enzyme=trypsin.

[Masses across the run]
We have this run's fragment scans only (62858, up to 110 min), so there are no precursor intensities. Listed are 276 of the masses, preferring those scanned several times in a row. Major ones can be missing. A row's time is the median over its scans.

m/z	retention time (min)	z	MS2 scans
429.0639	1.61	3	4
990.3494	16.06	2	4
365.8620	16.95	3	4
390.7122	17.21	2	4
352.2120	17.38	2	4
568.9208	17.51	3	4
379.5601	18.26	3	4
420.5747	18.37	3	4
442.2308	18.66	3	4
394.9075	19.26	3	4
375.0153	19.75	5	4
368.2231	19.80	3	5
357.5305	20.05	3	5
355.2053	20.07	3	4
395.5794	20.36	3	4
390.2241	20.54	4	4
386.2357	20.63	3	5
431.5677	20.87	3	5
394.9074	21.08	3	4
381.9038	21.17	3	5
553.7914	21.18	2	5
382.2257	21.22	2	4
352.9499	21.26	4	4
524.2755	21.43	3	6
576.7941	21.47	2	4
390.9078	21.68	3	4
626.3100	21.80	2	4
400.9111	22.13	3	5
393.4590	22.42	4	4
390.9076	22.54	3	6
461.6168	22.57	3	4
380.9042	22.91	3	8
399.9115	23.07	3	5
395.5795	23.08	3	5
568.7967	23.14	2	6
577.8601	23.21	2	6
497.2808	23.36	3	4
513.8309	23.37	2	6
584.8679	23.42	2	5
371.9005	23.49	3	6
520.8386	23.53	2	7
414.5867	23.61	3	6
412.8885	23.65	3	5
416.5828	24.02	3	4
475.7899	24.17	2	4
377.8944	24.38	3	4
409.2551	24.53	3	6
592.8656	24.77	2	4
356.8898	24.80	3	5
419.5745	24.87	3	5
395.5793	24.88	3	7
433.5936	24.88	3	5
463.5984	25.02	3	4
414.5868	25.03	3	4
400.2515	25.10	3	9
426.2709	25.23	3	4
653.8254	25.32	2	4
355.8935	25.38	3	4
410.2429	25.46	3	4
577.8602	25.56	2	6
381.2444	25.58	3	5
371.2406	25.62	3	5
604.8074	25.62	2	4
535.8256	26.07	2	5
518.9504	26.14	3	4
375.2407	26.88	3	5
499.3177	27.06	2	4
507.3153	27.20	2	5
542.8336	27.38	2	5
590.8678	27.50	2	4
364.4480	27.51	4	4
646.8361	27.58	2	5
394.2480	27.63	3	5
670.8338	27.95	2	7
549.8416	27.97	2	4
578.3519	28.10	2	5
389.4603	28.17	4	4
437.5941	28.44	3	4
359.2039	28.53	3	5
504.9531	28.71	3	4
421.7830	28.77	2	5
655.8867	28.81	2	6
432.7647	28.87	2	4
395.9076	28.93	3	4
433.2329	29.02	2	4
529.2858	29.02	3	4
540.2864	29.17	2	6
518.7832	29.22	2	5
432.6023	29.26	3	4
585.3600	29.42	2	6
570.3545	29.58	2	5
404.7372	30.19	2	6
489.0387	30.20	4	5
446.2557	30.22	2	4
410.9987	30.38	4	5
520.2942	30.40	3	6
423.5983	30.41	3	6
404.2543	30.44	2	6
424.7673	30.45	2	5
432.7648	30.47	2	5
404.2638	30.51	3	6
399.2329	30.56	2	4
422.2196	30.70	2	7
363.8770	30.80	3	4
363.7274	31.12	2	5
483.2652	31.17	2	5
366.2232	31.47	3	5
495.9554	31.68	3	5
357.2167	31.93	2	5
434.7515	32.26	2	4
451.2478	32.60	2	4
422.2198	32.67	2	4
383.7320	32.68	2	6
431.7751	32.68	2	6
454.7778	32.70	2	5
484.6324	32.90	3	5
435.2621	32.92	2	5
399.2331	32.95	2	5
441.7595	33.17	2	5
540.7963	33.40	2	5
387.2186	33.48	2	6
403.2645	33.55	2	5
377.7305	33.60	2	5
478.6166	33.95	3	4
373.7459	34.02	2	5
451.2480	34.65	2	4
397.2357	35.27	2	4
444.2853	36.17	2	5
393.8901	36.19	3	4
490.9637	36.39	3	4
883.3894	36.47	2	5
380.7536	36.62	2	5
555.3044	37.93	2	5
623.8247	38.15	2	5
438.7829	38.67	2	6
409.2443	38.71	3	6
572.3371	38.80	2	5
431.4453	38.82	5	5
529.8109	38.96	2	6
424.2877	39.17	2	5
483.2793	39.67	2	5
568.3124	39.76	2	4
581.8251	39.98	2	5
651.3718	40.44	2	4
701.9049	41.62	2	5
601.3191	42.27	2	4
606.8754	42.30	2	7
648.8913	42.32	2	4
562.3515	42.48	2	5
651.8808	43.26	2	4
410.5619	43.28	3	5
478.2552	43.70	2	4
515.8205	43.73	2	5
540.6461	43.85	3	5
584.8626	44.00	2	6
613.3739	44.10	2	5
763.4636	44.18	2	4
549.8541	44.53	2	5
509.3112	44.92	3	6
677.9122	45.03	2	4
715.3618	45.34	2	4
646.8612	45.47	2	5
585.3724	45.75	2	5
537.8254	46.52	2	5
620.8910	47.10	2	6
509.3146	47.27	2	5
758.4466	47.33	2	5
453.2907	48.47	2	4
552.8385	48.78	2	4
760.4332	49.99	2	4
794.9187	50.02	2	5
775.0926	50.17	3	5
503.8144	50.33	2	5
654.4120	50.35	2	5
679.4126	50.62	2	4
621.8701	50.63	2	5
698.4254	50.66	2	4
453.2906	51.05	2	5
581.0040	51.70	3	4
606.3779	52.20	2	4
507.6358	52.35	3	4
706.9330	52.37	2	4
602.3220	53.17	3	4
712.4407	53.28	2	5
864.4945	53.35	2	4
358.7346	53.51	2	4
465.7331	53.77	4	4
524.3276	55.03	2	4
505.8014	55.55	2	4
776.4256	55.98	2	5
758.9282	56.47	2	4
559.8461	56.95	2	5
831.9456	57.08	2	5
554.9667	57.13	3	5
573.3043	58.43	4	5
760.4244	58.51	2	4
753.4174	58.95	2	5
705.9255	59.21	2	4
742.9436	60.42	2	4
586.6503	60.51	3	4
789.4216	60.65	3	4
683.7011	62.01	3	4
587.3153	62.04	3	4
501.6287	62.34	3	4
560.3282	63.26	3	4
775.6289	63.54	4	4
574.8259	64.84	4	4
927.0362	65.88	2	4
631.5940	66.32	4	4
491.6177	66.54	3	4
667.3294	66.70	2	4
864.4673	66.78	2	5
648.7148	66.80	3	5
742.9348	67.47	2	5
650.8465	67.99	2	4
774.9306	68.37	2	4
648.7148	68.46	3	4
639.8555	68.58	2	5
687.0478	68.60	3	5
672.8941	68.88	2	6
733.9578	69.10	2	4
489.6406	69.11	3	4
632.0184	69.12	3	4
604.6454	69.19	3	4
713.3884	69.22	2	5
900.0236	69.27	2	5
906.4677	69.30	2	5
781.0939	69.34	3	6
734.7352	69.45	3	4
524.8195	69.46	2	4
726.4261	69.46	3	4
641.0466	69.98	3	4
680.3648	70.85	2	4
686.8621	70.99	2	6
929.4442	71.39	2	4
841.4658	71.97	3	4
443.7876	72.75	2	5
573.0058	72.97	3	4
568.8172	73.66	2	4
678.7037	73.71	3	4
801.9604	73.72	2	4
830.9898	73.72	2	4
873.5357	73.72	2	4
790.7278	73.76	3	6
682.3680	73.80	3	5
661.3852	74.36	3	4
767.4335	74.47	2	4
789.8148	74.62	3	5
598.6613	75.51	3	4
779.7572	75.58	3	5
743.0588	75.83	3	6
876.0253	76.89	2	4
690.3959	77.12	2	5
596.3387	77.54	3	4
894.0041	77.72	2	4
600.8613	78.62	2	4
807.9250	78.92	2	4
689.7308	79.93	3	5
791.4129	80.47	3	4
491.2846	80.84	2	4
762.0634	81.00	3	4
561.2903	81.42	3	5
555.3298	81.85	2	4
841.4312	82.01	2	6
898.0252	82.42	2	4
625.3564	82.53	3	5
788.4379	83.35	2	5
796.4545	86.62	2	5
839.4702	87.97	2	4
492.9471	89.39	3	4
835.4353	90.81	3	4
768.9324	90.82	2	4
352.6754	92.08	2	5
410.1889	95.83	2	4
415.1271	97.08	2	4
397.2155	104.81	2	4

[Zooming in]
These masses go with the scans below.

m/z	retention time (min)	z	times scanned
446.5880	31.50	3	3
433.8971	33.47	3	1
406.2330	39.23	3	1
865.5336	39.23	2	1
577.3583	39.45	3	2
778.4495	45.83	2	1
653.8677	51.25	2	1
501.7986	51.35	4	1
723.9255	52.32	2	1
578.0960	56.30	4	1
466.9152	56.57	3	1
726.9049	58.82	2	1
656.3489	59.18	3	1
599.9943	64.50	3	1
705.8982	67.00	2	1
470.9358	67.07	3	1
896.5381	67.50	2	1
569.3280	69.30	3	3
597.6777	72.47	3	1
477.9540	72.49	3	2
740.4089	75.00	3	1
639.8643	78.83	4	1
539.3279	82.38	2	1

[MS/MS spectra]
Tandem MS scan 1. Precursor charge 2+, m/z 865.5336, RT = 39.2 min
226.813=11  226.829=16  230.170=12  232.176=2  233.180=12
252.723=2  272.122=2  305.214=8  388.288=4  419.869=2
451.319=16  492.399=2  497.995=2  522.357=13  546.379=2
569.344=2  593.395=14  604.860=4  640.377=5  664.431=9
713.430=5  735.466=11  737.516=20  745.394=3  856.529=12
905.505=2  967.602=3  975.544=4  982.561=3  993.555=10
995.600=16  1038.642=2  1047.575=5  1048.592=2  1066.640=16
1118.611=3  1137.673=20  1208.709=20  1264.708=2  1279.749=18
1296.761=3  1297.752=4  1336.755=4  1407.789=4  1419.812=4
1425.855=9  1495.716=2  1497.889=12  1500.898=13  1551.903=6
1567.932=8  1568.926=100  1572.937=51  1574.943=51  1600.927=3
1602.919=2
Candidates, best first:
  (+304.21)-K(+304.21)EEAAAAK(+304.21) (0.99)
Fragment annotation:
ion	m/z
y1	451.319
y2	522.357
y3	593.395
y4	664.431
y5	735.466
y7	993.555
b1	737.516
b3	995.600
b4	1066.640
b5	1137.673
b5 2+	569.344
b6	1208.709
b6 2+	604.860
b7	1279.749
b7 2+	640.377
y7-H2O	975.544
a3	967.602
a4	1038.642
precursor-H2O 2+	856.529
EAA internal	272.122
cleaved tag	305.214

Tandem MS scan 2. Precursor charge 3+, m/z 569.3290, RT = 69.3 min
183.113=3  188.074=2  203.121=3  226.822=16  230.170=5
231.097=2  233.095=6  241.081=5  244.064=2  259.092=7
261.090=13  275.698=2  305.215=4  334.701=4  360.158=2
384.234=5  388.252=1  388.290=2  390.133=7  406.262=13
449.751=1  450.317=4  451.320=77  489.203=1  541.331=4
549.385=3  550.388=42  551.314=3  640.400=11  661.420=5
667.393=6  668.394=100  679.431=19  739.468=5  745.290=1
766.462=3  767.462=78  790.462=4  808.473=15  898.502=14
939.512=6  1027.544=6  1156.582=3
Candidates, best first:
  (+304.21)-TYVVMEEVK(+304.21) (0.99)
Fragment annotation:
ion	m/z
y1	451.320
y2	550.388
y2 2+	275.698
y3	679.431
y4	808.473
y5	939.512
b1	406.262
b3	668.394
b4	767.462
b5	898.502
b6	1027.544
b7	1156.582
y3-H2O	661.420
y4-H2O	790.462
b2-H2O	551.314
a2	541.331
a3	640.400
a4	739.468
EE-CO internal	231.097
ME-CO internal	233.095
EE-H2O internal	241.081
EE internal	259.092
ME internal	261.090
VME internal	360.158
MEE internal	390.133
VMEE internal	489.203
cleaved tag	305.215

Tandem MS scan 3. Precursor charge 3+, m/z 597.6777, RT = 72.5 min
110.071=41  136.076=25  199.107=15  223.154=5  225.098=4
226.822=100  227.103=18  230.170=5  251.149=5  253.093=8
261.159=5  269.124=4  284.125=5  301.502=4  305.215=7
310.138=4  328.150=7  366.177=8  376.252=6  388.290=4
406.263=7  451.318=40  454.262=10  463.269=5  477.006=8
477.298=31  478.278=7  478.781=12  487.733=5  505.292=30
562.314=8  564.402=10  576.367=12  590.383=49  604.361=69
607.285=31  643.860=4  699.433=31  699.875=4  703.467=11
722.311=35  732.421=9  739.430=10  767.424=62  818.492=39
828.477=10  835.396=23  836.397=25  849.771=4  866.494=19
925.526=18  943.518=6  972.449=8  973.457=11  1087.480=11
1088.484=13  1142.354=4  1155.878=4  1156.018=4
Candidates, best first:
  (+304.21)-AEVYVPETFK(+304.21) (0.99)
Fragment annotation:
ion	m/z
y1	451.318
y3	699.433
y4	828.477
y5	925.526
y5 2+	463.269
b1	376.252
b2	505.292
b3	604.361
b4	767.424
b5	866.494
y5-H2O 2+	454.262
y9-NH3 2+	699.875
a2	477.298
a3	576.367
a4	739.430
PET-H2O internal	310.138
PET internal	328.150
Y immonium	136.076
cleaved tag	305.215

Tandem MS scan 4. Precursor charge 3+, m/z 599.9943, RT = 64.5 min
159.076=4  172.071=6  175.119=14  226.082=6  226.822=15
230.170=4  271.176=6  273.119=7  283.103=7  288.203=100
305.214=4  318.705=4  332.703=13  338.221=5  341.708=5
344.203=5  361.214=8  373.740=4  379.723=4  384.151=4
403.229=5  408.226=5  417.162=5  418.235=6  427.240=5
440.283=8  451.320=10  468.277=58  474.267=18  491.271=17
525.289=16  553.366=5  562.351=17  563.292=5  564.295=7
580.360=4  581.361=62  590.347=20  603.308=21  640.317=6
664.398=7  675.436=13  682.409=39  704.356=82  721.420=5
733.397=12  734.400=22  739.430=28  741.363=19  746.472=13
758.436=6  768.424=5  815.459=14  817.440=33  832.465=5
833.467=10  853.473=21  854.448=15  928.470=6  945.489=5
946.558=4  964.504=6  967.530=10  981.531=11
Candidates, best first:
  (+304.21)-YLTGNQLTEADIR (0.99)
Fragment annotation:
ion	m/z
y1	175.119
y2	288.203
y3	403.229
y4	474.267
y5	603.308
y6	704.356
y7	817.440
b1	468.277
b2	581.361
b3	682.409
b4	739.430
b5	853.473
b6	981.531
y2-NH3	271.176
y8-NH3	928.470
b3-H2O	664.398
b4-H2O	721.420
b6-NH3	964.504
a1	440.283
a2	553.366
TG internal	159.076
GN internal	172.071
TGN internal	273.119
TEAD internal	417.162
cleaved tag	305.214
Probably co-isolated: (+304.21)-DSGLGVLITDHNVR, 3+, precursor 600.67. Ions: y4 525.289, b3 564.295, y5 640.317, b5 734.400, y6 741.363, b6 833.467, y7 854.448, b7 946.558, y8 967.530

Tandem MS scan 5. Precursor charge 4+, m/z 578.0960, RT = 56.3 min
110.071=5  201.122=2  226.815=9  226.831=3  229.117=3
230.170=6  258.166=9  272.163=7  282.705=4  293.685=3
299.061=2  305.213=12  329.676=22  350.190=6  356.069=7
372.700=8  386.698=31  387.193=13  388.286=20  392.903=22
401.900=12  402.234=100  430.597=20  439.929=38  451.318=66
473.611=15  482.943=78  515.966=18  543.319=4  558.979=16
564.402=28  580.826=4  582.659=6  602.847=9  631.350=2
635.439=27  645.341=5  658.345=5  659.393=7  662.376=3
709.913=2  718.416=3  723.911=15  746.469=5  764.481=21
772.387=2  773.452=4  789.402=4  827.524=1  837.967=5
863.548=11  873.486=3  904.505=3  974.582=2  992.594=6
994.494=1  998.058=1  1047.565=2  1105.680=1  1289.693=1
Candidates, best first:
  (+304.21)-THDNK(+304.21)LQ(+0.98)VEAIK(+304.21) (0.99)
Fragment annotation:
ion	m/z
y1	451.318
y2	564.402
y2 2+	282.705
y3	635.439
y4	764.481
y5	863.548
y6	992.594
y7	1105.680
b2	543.319
b2 2+	272.163
b3	658.345
b3 2+	329.676
b4	772.387
b4 2+	386.698
b5 2+	602.847
b5 3+	402.234
b6 2+	659.393
b6 3+	439.929
b7 2+	723.911
b7 3+	482.943
b8 2+	773.452
b8 3+	515.966
b9 2+	837.967
b9 3+	558.979
b10 2+	873.486
b10 3+	582.659
y4-H2O	746.469
y6-H2O	974.582
Q(+0.98)V-CO internal	201.122
Q(+0.98)V internal	229.117
DNK(+304.21) internal	662.376
H immonium	110.071
cleaved tag	305.213

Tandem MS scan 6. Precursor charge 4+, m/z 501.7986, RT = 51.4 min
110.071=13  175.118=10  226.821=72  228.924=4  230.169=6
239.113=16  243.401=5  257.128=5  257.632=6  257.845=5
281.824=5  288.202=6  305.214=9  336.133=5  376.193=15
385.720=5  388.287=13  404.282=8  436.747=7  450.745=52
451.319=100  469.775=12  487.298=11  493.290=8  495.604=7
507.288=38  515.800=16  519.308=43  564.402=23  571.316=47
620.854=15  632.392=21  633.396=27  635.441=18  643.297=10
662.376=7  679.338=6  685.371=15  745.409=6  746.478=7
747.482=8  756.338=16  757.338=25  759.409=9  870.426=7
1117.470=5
Against scan 5, this peptide measures about 305.19 Da lighter. Shared peaks include that scan's y1, y2 and y3. Shifted by that mass, divided by the ion's charge: that scan's b7 2+ to 571.316, b8 2+ to 620.854, b9 2+ to 685.371.
Candidates, best first:
  THDNK(+304.21)LQVEAIK(+304.21) (0.99)
Fragment annotation:
ion	m/z
y1	451.319
y2	564.402
y3	635.441
b2	239.113
b5 2+	450.745
b6 2+	507.288
b7 2+	571.316
b8 2+	620.854
b9 2+	685.371
y4-H2O	746.478
y6-H2O 2+	487.298
b3-H2O	336.133
DNK(+304.21) internal	662.376
H immonium	110.071
cleaved tag	305.214

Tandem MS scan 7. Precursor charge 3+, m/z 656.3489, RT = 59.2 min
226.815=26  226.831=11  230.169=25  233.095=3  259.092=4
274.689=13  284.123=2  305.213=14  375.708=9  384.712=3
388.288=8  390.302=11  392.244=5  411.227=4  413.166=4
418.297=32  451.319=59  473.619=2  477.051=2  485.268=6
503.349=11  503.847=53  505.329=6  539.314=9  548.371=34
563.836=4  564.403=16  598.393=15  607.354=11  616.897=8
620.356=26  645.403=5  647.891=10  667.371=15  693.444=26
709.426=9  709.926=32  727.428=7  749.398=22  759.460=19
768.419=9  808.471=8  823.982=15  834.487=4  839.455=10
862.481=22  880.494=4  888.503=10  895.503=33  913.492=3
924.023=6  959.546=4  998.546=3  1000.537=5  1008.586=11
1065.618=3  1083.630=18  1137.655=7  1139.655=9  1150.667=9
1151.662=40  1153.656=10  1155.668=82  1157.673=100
Candidates, best first:
  (+304.21)-SFQTAQSDAEFK(+304.21) (0.90)
Fragment annotation:
ion	m/z
y1	451.319
y2	598.393
y3	727.428
y5	913.492
b1	392.244
b2	539.314
b3	667.371
b4	768.419
b5	839.455
cleaved tag	305.213

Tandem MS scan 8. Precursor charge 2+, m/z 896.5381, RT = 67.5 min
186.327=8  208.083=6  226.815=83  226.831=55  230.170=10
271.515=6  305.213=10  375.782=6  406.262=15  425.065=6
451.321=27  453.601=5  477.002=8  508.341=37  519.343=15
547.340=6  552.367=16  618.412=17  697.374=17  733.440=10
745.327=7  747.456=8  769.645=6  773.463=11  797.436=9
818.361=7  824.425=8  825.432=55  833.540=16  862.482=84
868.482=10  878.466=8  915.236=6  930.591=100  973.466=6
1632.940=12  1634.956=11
Candidates, best first:
  (+304.21)-TLVEDPPLATK(+304.21) (0.99)
Fragment annotation:
ion	m/z
y1	451.321
y2	552.367
y5	833.540
y6	930.591
b1	406.262
b2	519.343
b3	618.412
b4	747.456
b5	862.482
cleaved tag	305.213

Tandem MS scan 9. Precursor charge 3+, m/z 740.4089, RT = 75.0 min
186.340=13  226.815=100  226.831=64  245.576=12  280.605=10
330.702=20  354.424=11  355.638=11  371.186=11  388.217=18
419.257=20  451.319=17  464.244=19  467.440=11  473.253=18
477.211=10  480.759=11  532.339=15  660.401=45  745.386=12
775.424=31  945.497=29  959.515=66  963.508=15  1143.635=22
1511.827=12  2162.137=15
Candidates, best first:
  (+304.21)-NLQDSTLIAPSDGTLLTR (0.99)
Fragment annotation:
ion	m/z
y6 2+	330.702
y7 2+	388.217
y9	959.515
y11	1143.635
b1	419.257
b2	532.339
b3	660.401
b4	775.424
b6	963.508
b6-H2O	945.497

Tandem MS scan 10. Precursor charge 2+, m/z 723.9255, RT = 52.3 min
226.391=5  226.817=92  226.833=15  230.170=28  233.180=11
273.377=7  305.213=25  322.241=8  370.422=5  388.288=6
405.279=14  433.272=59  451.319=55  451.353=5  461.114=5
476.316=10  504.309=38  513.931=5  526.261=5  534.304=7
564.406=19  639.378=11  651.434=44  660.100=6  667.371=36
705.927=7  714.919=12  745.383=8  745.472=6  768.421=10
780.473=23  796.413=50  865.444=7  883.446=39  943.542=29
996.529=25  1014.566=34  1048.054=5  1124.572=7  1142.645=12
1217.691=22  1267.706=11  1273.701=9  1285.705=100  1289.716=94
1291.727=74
Candidates, best first:
  (+304.21)-QAYESLK(+304.21) (0.99)
Fragment annotation:
ion	m/z
y1	451.319
y2	564.406
y3	651.434
y4	780.473
y5	943.542
b1	433.272
b2	504.309
b3	667.371
b4	796.413
b5	883.446
b6	996.529
a1	405.279
a2	476.316
a3	639.378
a4	768.421
precursor-H2O 2+	714.919
cleaved tag	305.213

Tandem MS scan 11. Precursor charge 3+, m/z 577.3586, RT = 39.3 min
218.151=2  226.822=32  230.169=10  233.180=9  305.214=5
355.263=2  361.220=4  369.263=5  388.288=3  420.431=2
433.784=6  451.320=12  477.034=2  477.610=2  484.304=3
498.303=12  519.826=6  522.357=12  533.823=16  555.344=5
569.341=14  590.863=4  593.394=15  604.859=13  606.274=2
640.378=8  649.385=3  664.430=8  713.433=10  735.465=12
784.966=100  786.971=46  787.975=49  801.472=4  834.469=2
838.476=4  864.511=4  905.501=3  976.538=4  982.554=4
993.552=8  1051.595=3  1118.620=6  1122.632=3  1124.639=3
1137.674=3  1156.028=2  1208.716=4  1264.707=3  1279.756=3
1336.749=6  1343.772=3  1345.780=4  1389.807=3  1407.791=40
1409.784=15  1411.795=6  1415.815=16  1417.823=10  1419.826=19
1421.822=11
Same neutral mass as scan 1, at another charge and at about the same time. Shared peaks include scan 1's b7, b7 2+, y1, y2, y3, y4, y5 and y7.
Candidates, best first:
  (+304.21)-K(+304.21)EEAAAAK(+304.21) (0.99)
Fragment annotation:
ion	m/z
y1	451.320
y2	522.357
y3	593.394
y4	664.430
y5	735.465
y6	864.511
y7	993.552
b1 2+	369.263
b2 2+	433.784
b3 2+	498.303
b4 2+	533.823
b5	1137.674
b5 2+	569.341
b6	1208.716
b6 2+	604.859
b7	1279.756
b7 2+	640.378
cleaved tag	305.214

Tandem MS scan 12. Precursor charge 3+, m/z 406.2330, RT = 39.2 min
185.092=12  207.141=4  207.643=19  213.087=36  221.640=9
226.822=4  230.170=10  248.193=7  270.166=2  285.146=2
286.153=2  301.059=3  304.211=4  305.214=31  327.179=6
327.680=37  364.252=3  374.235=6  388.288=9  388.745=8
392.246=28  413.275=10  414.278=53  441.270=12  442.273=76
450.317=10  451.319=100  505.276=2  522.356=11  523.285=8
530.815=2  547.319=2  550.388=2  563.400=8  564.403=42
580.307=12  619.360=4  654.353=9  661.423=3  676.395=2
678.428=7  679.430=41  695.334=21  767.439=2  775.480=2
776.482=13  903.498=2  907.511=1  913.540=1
Candidates, best first: not identified

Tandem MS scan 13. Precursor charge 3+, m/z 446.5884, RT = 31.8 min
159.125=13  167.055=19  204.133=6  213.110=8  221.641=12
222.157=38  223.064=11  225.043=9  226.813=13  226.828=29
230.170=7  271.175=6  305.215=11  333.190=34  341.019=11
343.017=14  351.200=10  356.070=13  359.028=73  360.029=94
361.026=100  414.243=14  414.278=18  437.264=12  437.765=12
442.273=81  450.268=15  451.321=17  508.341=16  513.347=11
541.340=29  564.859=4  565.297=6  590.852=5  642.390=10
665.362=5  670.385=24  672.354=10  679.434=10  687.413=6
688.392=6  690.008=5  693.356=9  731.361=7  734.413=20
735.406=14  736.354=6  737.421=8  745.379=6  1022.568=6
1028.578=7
Candidates, best first: no reliable match

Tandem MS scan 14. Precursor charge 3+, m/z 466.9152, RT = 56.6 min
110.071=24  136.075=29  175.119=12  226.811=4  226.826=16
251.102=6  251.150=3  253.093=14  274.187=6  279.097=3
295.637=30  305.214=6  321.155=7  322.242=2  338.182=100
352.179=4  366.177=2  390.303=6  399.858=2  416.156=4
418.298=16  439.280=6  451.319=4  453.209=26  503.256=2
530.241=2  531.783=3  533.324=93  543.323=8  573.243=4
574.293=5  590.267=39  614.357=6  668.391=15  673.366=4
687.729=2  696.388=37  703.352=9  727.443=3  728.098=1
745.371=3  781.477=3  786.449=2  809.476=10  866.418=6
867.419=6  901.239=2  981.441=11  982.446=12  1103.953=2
Candidates, best first:
  (+304.21)-IDYLHDYR (0.99)
Fragment annotation:
ion	m/z
y1	175.119
y2	338.182
y3	453.209
y4	590.267
y4 2+	295.637
y5	703.352
y5 2+	352.179
y6	866.418
y7	981.441
b1	418.298
b2	533.324
b3	696.388
b4	809.476
y2-NH3	321.155
y4-NH3	573.243
a1	390.303
a3	668.391
a4	781.477
DY-CO internal	251.102
LH internal	251.150
HD internal	253.093
DY internal	279.097
LHD internal	366.177
HDY internal	416.156
H immonium	110.071
Y immonium	136.075
cleaved tag	305.214
y6 isotope	867.419
y7 isotope	982.446

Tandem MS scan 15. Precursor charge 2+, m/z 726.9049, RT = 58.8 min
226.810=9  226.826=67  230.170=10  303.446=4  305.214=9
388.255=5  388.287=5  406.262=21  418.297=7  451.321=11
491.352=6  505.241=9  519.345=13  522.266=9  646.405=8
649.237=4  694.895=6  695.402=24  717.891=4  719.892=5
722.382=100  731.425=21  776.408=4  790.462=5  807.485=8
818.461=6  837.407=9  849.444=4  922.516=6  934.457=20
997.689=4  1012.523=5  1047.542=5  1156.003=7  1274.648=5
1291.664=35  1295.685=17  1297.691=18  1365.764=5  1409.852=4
Candidates, best first:
  (+304.21)-TLPN(+0.98)SLPSYR (0.99)
Fragment annotation:
ion	m/z
y4	522.266
y6	722.382
y7	837.407
y8	934.457
y9	1047.542
b1	406.262
b2	519.345
b4	731.425
b5	818.461
y4-NH3	505.241
a2	491.352
a5	790.462
precursor-H2O 2+	717.891
cleaved tag	305.214

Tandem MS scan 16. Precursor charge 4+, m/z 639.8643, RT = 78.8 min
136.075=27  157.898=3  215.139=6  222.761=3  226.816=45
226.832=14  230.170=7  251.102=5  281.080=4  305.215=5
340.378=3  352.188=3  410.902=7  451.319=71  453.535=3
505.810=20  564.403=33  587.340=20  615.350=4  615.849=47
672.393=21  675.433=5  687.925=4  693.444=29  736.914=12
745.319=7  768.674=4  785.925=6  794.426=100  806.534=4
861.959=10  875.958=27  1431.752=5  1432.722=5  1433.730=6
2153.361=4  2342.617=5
Candidates, best first:
  (+304.21)-EGSK(+304.21)YGIEDYLEIK(+304.21) (0.99)
Fragment annotation:
ion	m/z
y1	451.319
y2	564.403
y3	693.444
y4	806.534
b4 2+	505.810
b5 2+	587.340
b6 2+	615.849
b7 2+	672.393
b8 2+	736.914
b9 2+	794.426
b10 2+	875.958
y3-H2O	675.433
Y immonium	136.075
cleaved tag	305.215

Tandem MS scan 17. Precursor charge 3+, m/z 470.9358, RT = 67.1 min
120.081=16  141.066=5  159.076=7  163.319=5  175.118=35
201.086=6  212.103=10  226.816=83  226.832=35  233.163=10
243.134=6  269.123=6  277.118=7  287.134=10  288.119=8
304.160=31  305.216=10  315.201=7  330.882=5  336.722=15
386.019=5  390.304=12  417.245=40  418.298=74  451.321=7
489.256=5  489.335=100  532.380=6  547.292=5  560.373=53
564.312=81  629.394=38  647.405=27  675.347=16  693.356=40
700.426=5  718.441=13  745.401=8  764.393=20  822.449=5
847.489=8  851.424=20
Candidates, best first:
  (+304.21)-LAASAEFIER (0.99)
Fragment annotation:
ion	m/z
y1	175.118
y2	304.160
y3	417.245
y4	564.312
y5	693.356
y6	764.393
y7	851.424
b1	418.298
b2	489.335
b3	560.373
b4	647.405
b5	718.441
b6	847.489
y2-NH3	287.134
y4-NH3	547.292
y5-H2O	675.347
b4-H2O	629.394
b5-H2O	700.426
a1	390.304
a3	532.380
AS-H2O internal	141.066
AS internal	159.076
AE internal	201.086
IE internal	243.134
EF internal	277.118
SAE internal	288.119
F immonium	120.081
cleaved tag	305.216

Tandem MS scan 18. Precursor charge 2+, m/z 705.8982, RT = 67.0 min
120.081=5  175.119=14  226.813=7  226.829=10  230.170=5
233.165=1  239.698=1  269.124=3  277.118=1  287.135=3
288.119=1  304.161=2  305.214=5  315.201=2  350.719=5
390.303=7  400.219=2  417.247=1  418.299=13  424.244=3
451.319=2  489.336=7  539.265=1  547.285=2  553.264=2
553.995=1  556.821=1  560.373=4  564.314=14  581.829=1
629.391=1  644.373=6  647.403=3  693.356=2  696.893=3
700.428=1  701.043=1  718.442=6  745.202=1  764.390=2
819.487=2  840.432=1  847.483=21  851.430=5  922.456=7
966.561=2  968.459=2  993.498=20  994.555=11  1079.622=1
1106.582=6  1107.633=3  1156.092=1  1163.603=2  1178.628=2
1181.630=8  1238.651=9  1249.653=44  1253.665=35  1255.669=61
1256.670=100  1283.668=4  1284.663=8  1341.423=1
The same neutral mass as scan 17, in a different charge state and at about the same time. The peaks in common include that scan's b6, y1, y2, y3, y4, y5, y6 and y7.
Candidates, best first:
  (+304.21)-LAASAEFIER (0.99)
Fragment annotation:
ion	m/z
y1	175.119
y2	304.161
y3	417.247
y4	564.314
y5	693.356
y6	764.390
y7	851.430
y8	922.456
y9	993.498
b1	418.299
b2	489.336
b3	560.373
b4	647.403
b5	718.442
b6	847.483
b7	994.555
b8	1107.633
y2-NH3	287.135
y3-NH3	400.219
y4-NH3	547.285
b4-H2O	629.391
b5-H2O	700.428
a1	390.303
a6	819.487
a7	966.561
precursor-H2O 2+	696.893
SAE internal	288.119
F immonium	120.081
cleaved tag	305.214

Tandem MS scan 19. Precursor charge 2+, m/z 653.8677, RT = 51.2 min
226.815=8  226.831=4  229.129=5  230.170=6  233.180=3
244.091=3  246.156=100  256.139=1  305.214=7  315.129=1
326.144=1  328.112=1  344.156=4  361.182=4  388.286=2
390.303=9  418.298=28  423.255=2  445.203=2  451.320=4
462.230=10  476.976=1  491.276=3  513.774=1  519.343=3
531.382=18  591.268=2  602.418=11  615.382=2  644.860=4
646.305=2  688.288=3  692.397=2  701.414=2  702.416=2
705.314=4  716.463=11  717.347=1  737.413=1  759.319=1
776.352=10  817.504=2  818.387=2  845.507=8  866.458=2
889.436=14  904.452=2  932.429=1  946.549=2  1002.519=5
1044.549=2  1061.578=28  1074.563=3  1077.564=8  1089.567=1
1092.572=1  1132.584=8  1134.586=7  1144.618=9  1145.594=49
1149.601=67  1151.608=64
Candidates, best first:
  (+304.21)-LLANETDAR (0.99)
Fragment annotation:
ion	m/z
y2	246.156
y3	361.182
y4	462.230
y5	591.268
y6	705.314
y7	776.352
y8	889.436
b1	418.298
b2	531.382
b3	602.418
b4	716.463
b5	845.507
b6	946.549
b7	1061.578
y2-NH3	229.129
y3-NH3	344.156
y4-NH3	445.203
y6-NH3	688.288
y7-NH3	759.319
b7-NH3	1044.549
a1	390.303
a5	817.504
precursor-H2O 2+	644.860
NE internal	244.091
ANE internal	315.129
cleaved tag	305.214
Probably co-isolated: (+304.21)-TLMSEYNTAGHYNR, 3+, precursor 654.32. Ions: b2 519.343, y5 646.305, b4 737.413, y7 818.387, b5 866.458, y8 932.429

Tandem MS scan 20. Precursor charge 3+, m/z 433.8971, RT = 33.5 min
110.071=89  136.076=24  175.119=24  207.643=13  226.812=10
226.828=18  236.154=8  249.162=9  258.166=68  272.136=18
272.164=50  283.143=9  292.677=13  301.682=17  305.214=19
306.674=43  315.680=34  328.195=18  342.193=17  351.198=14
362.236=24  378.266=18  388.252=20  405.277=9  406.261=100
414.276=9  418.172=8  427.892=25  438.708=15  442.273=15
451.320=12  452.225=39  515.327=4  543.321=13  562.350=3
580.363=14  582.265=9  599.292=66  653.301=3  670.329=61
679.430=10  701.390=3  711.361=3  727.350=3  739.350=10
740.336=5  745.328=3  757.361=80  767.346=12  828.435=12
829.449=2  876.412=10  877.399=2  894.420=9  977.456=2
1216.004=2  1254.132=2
Candidates, best first:
  (+304.21)-THSAFYNR (0.99)
Fragment annotation:
ion	m/z
y1	175.119
y3	452.225
y4	599.292
y5	670.329
y6	757.361
y7	894.420
b1	406.261
b2	543.321
b2 2+	272.164
b3 2+	315.680
b4	701.390
b4 2+	351.198
y2-NH3	272.136
y4-NH3	582.265
y5-NH3	653.301
y6-H2O	739.350
y6-NH3	740.336
y7-H2O	876.412
y7-NH3	877.399
y7-H2O 2+	438.708
b3-H2O 2+	306.674
b4-H2O 2+	342.193
a1	378.266
a2	515.327
precursor-H2O 3+	427.892
H immonium	110.071
Y immonium	136.076
cleaved tag	305.214

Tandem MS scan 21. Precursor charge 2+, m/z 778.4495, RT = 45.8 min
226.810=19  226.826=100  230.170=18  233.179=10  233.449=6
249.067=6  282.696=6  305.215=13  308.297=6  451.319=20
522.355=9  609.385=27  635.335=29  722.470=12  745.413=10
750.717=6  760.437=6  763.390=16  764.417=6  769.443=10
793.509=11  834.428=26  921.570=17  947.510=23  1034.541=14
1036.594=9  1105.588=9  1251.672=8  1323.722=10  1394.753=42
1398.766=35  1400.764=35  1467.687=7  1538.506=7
Candidates, best first:
  (+304.21)-GGTDGAALSAK(+304.21) (0.99)
Fragment annotation:
ion	m/z
y1	451.319
y2	522.355
y3	609.385
y4	722.470
y5	793.509
y7	921.570
y8	1036.594
b4	635.335
b6	763.390
b7	834.428
b8	947.510
b9	1034.541
b10	1105.588
precursor-H2O 2+	769.443
cleaved tag	305.215

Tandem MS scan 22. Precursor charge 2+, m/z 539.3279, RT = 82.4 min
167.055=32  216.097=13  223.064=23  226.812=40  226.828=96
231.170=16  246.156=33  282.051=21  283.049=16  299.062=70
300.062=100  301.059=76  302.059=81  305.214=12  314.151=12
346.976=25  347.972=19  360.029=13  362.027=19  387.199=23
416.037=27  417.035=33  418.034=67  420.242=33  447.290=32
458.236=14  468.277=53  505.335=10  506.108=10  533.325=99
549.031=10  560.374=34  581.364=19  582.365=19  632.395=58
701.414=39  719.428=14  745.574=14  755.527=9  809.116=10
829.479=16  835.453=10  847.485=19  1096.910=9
Candidates, best first:
  (+304.21)-DLVSQLV (0.75)
  none of these (0.25)
Fragment annotation:
ion	m/z
y2	231.170
b1	420.242
b2	533.325
b3	632.395
b4	719.428
b5	847.485
b4-H2O	701.414
b5-H2O	829.479
a2	505.335
cleaved tag	305.214

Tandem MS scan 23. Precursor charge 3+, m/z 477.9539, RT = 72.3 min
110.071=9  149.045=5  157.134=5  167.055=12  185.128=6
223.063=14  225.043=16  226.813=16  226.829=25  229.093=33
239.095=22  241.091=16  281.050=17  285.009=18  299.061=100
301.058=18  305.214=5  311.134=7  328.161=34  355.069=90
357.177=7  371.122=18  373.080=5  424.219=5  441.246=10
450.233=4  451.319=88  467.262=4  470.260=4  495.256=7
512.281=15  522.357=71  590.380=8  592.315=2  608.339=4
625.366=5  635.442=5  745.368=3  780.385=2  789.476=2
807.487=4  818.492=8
Candidates, best first:
  NNVLALGDLAK(+304.21) (0.99)
Fragment annotation:
ion	m/z
y1	451.319
y2	522.357
y3	635.442
y5	807.487
b2	229.093
b3	328.161
b4	441.246
b5	512.281
b6	625.366
y5-H2O	789.476
b3-NH3	311.134
b4-NH3	424.219
b5-NH3	495.256
b6-NH3	608.339
b8-NH3	780.385
ALGD internal	357.177
cleaved tag	305.214

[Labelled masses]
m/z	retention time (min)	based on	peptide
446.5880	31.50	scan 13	unknown
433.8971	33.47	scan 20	(+304.21)-THSAFYNR
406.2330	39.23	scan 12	unknown
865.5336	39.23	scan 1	(+304.21)-K(+304.21)EEAAAAK(+304.21)
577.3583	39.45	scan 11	(+304.21)-K(+304.21)EEAAAAK(+304.21)
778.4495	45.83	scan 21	(+304.21)-GGTDGAALSAK(+304.21)
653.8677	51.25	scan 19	(+304.21)-LLANETDAR
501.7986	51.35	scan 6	THDNK(+304.21)LQVEAIK(+304.21)
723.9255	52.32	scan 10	(+304.21)-QAYESLK(+304.21)
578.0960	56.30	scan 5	(+304.21)-THDNK(+304.21)LQ(+0.98)VEAIK(+304.21)
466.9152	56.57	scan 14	(+304.21)-IDYLHDYR
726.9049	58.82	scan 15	(+304.21)-TLPN(+0.98)SLPSYR
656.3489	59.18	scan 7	(+304.21)-SFQTAQSDAEFK(+304.21)
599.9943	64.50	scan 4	(+304.21)-YLTGNQLTEADIR
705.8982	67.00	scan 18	(+304.21)-LAASAEFIER
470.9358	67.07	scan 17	(+304.21)-LAASAEFIER
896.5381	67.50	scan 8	(+304.21)-TLVEDPPLATK(+304.21)
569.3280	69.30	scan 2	(+304.21)-TYVVMEEVK(+304.21)
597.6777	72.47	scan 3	(+304.21)-AEVYVPETFK(+304.21)
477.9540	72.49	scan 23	NNVLALGDLAK(+304.21)
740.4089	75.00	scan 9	(+304.21)-NLQDSTLIAPSDGTLLTR
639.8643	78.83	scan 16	(+304.21)-EGSK(+304.21)YGIEDYLEIK(+304.21)
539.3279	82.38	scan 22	(+304.21)-DLVSQLV (uncertain)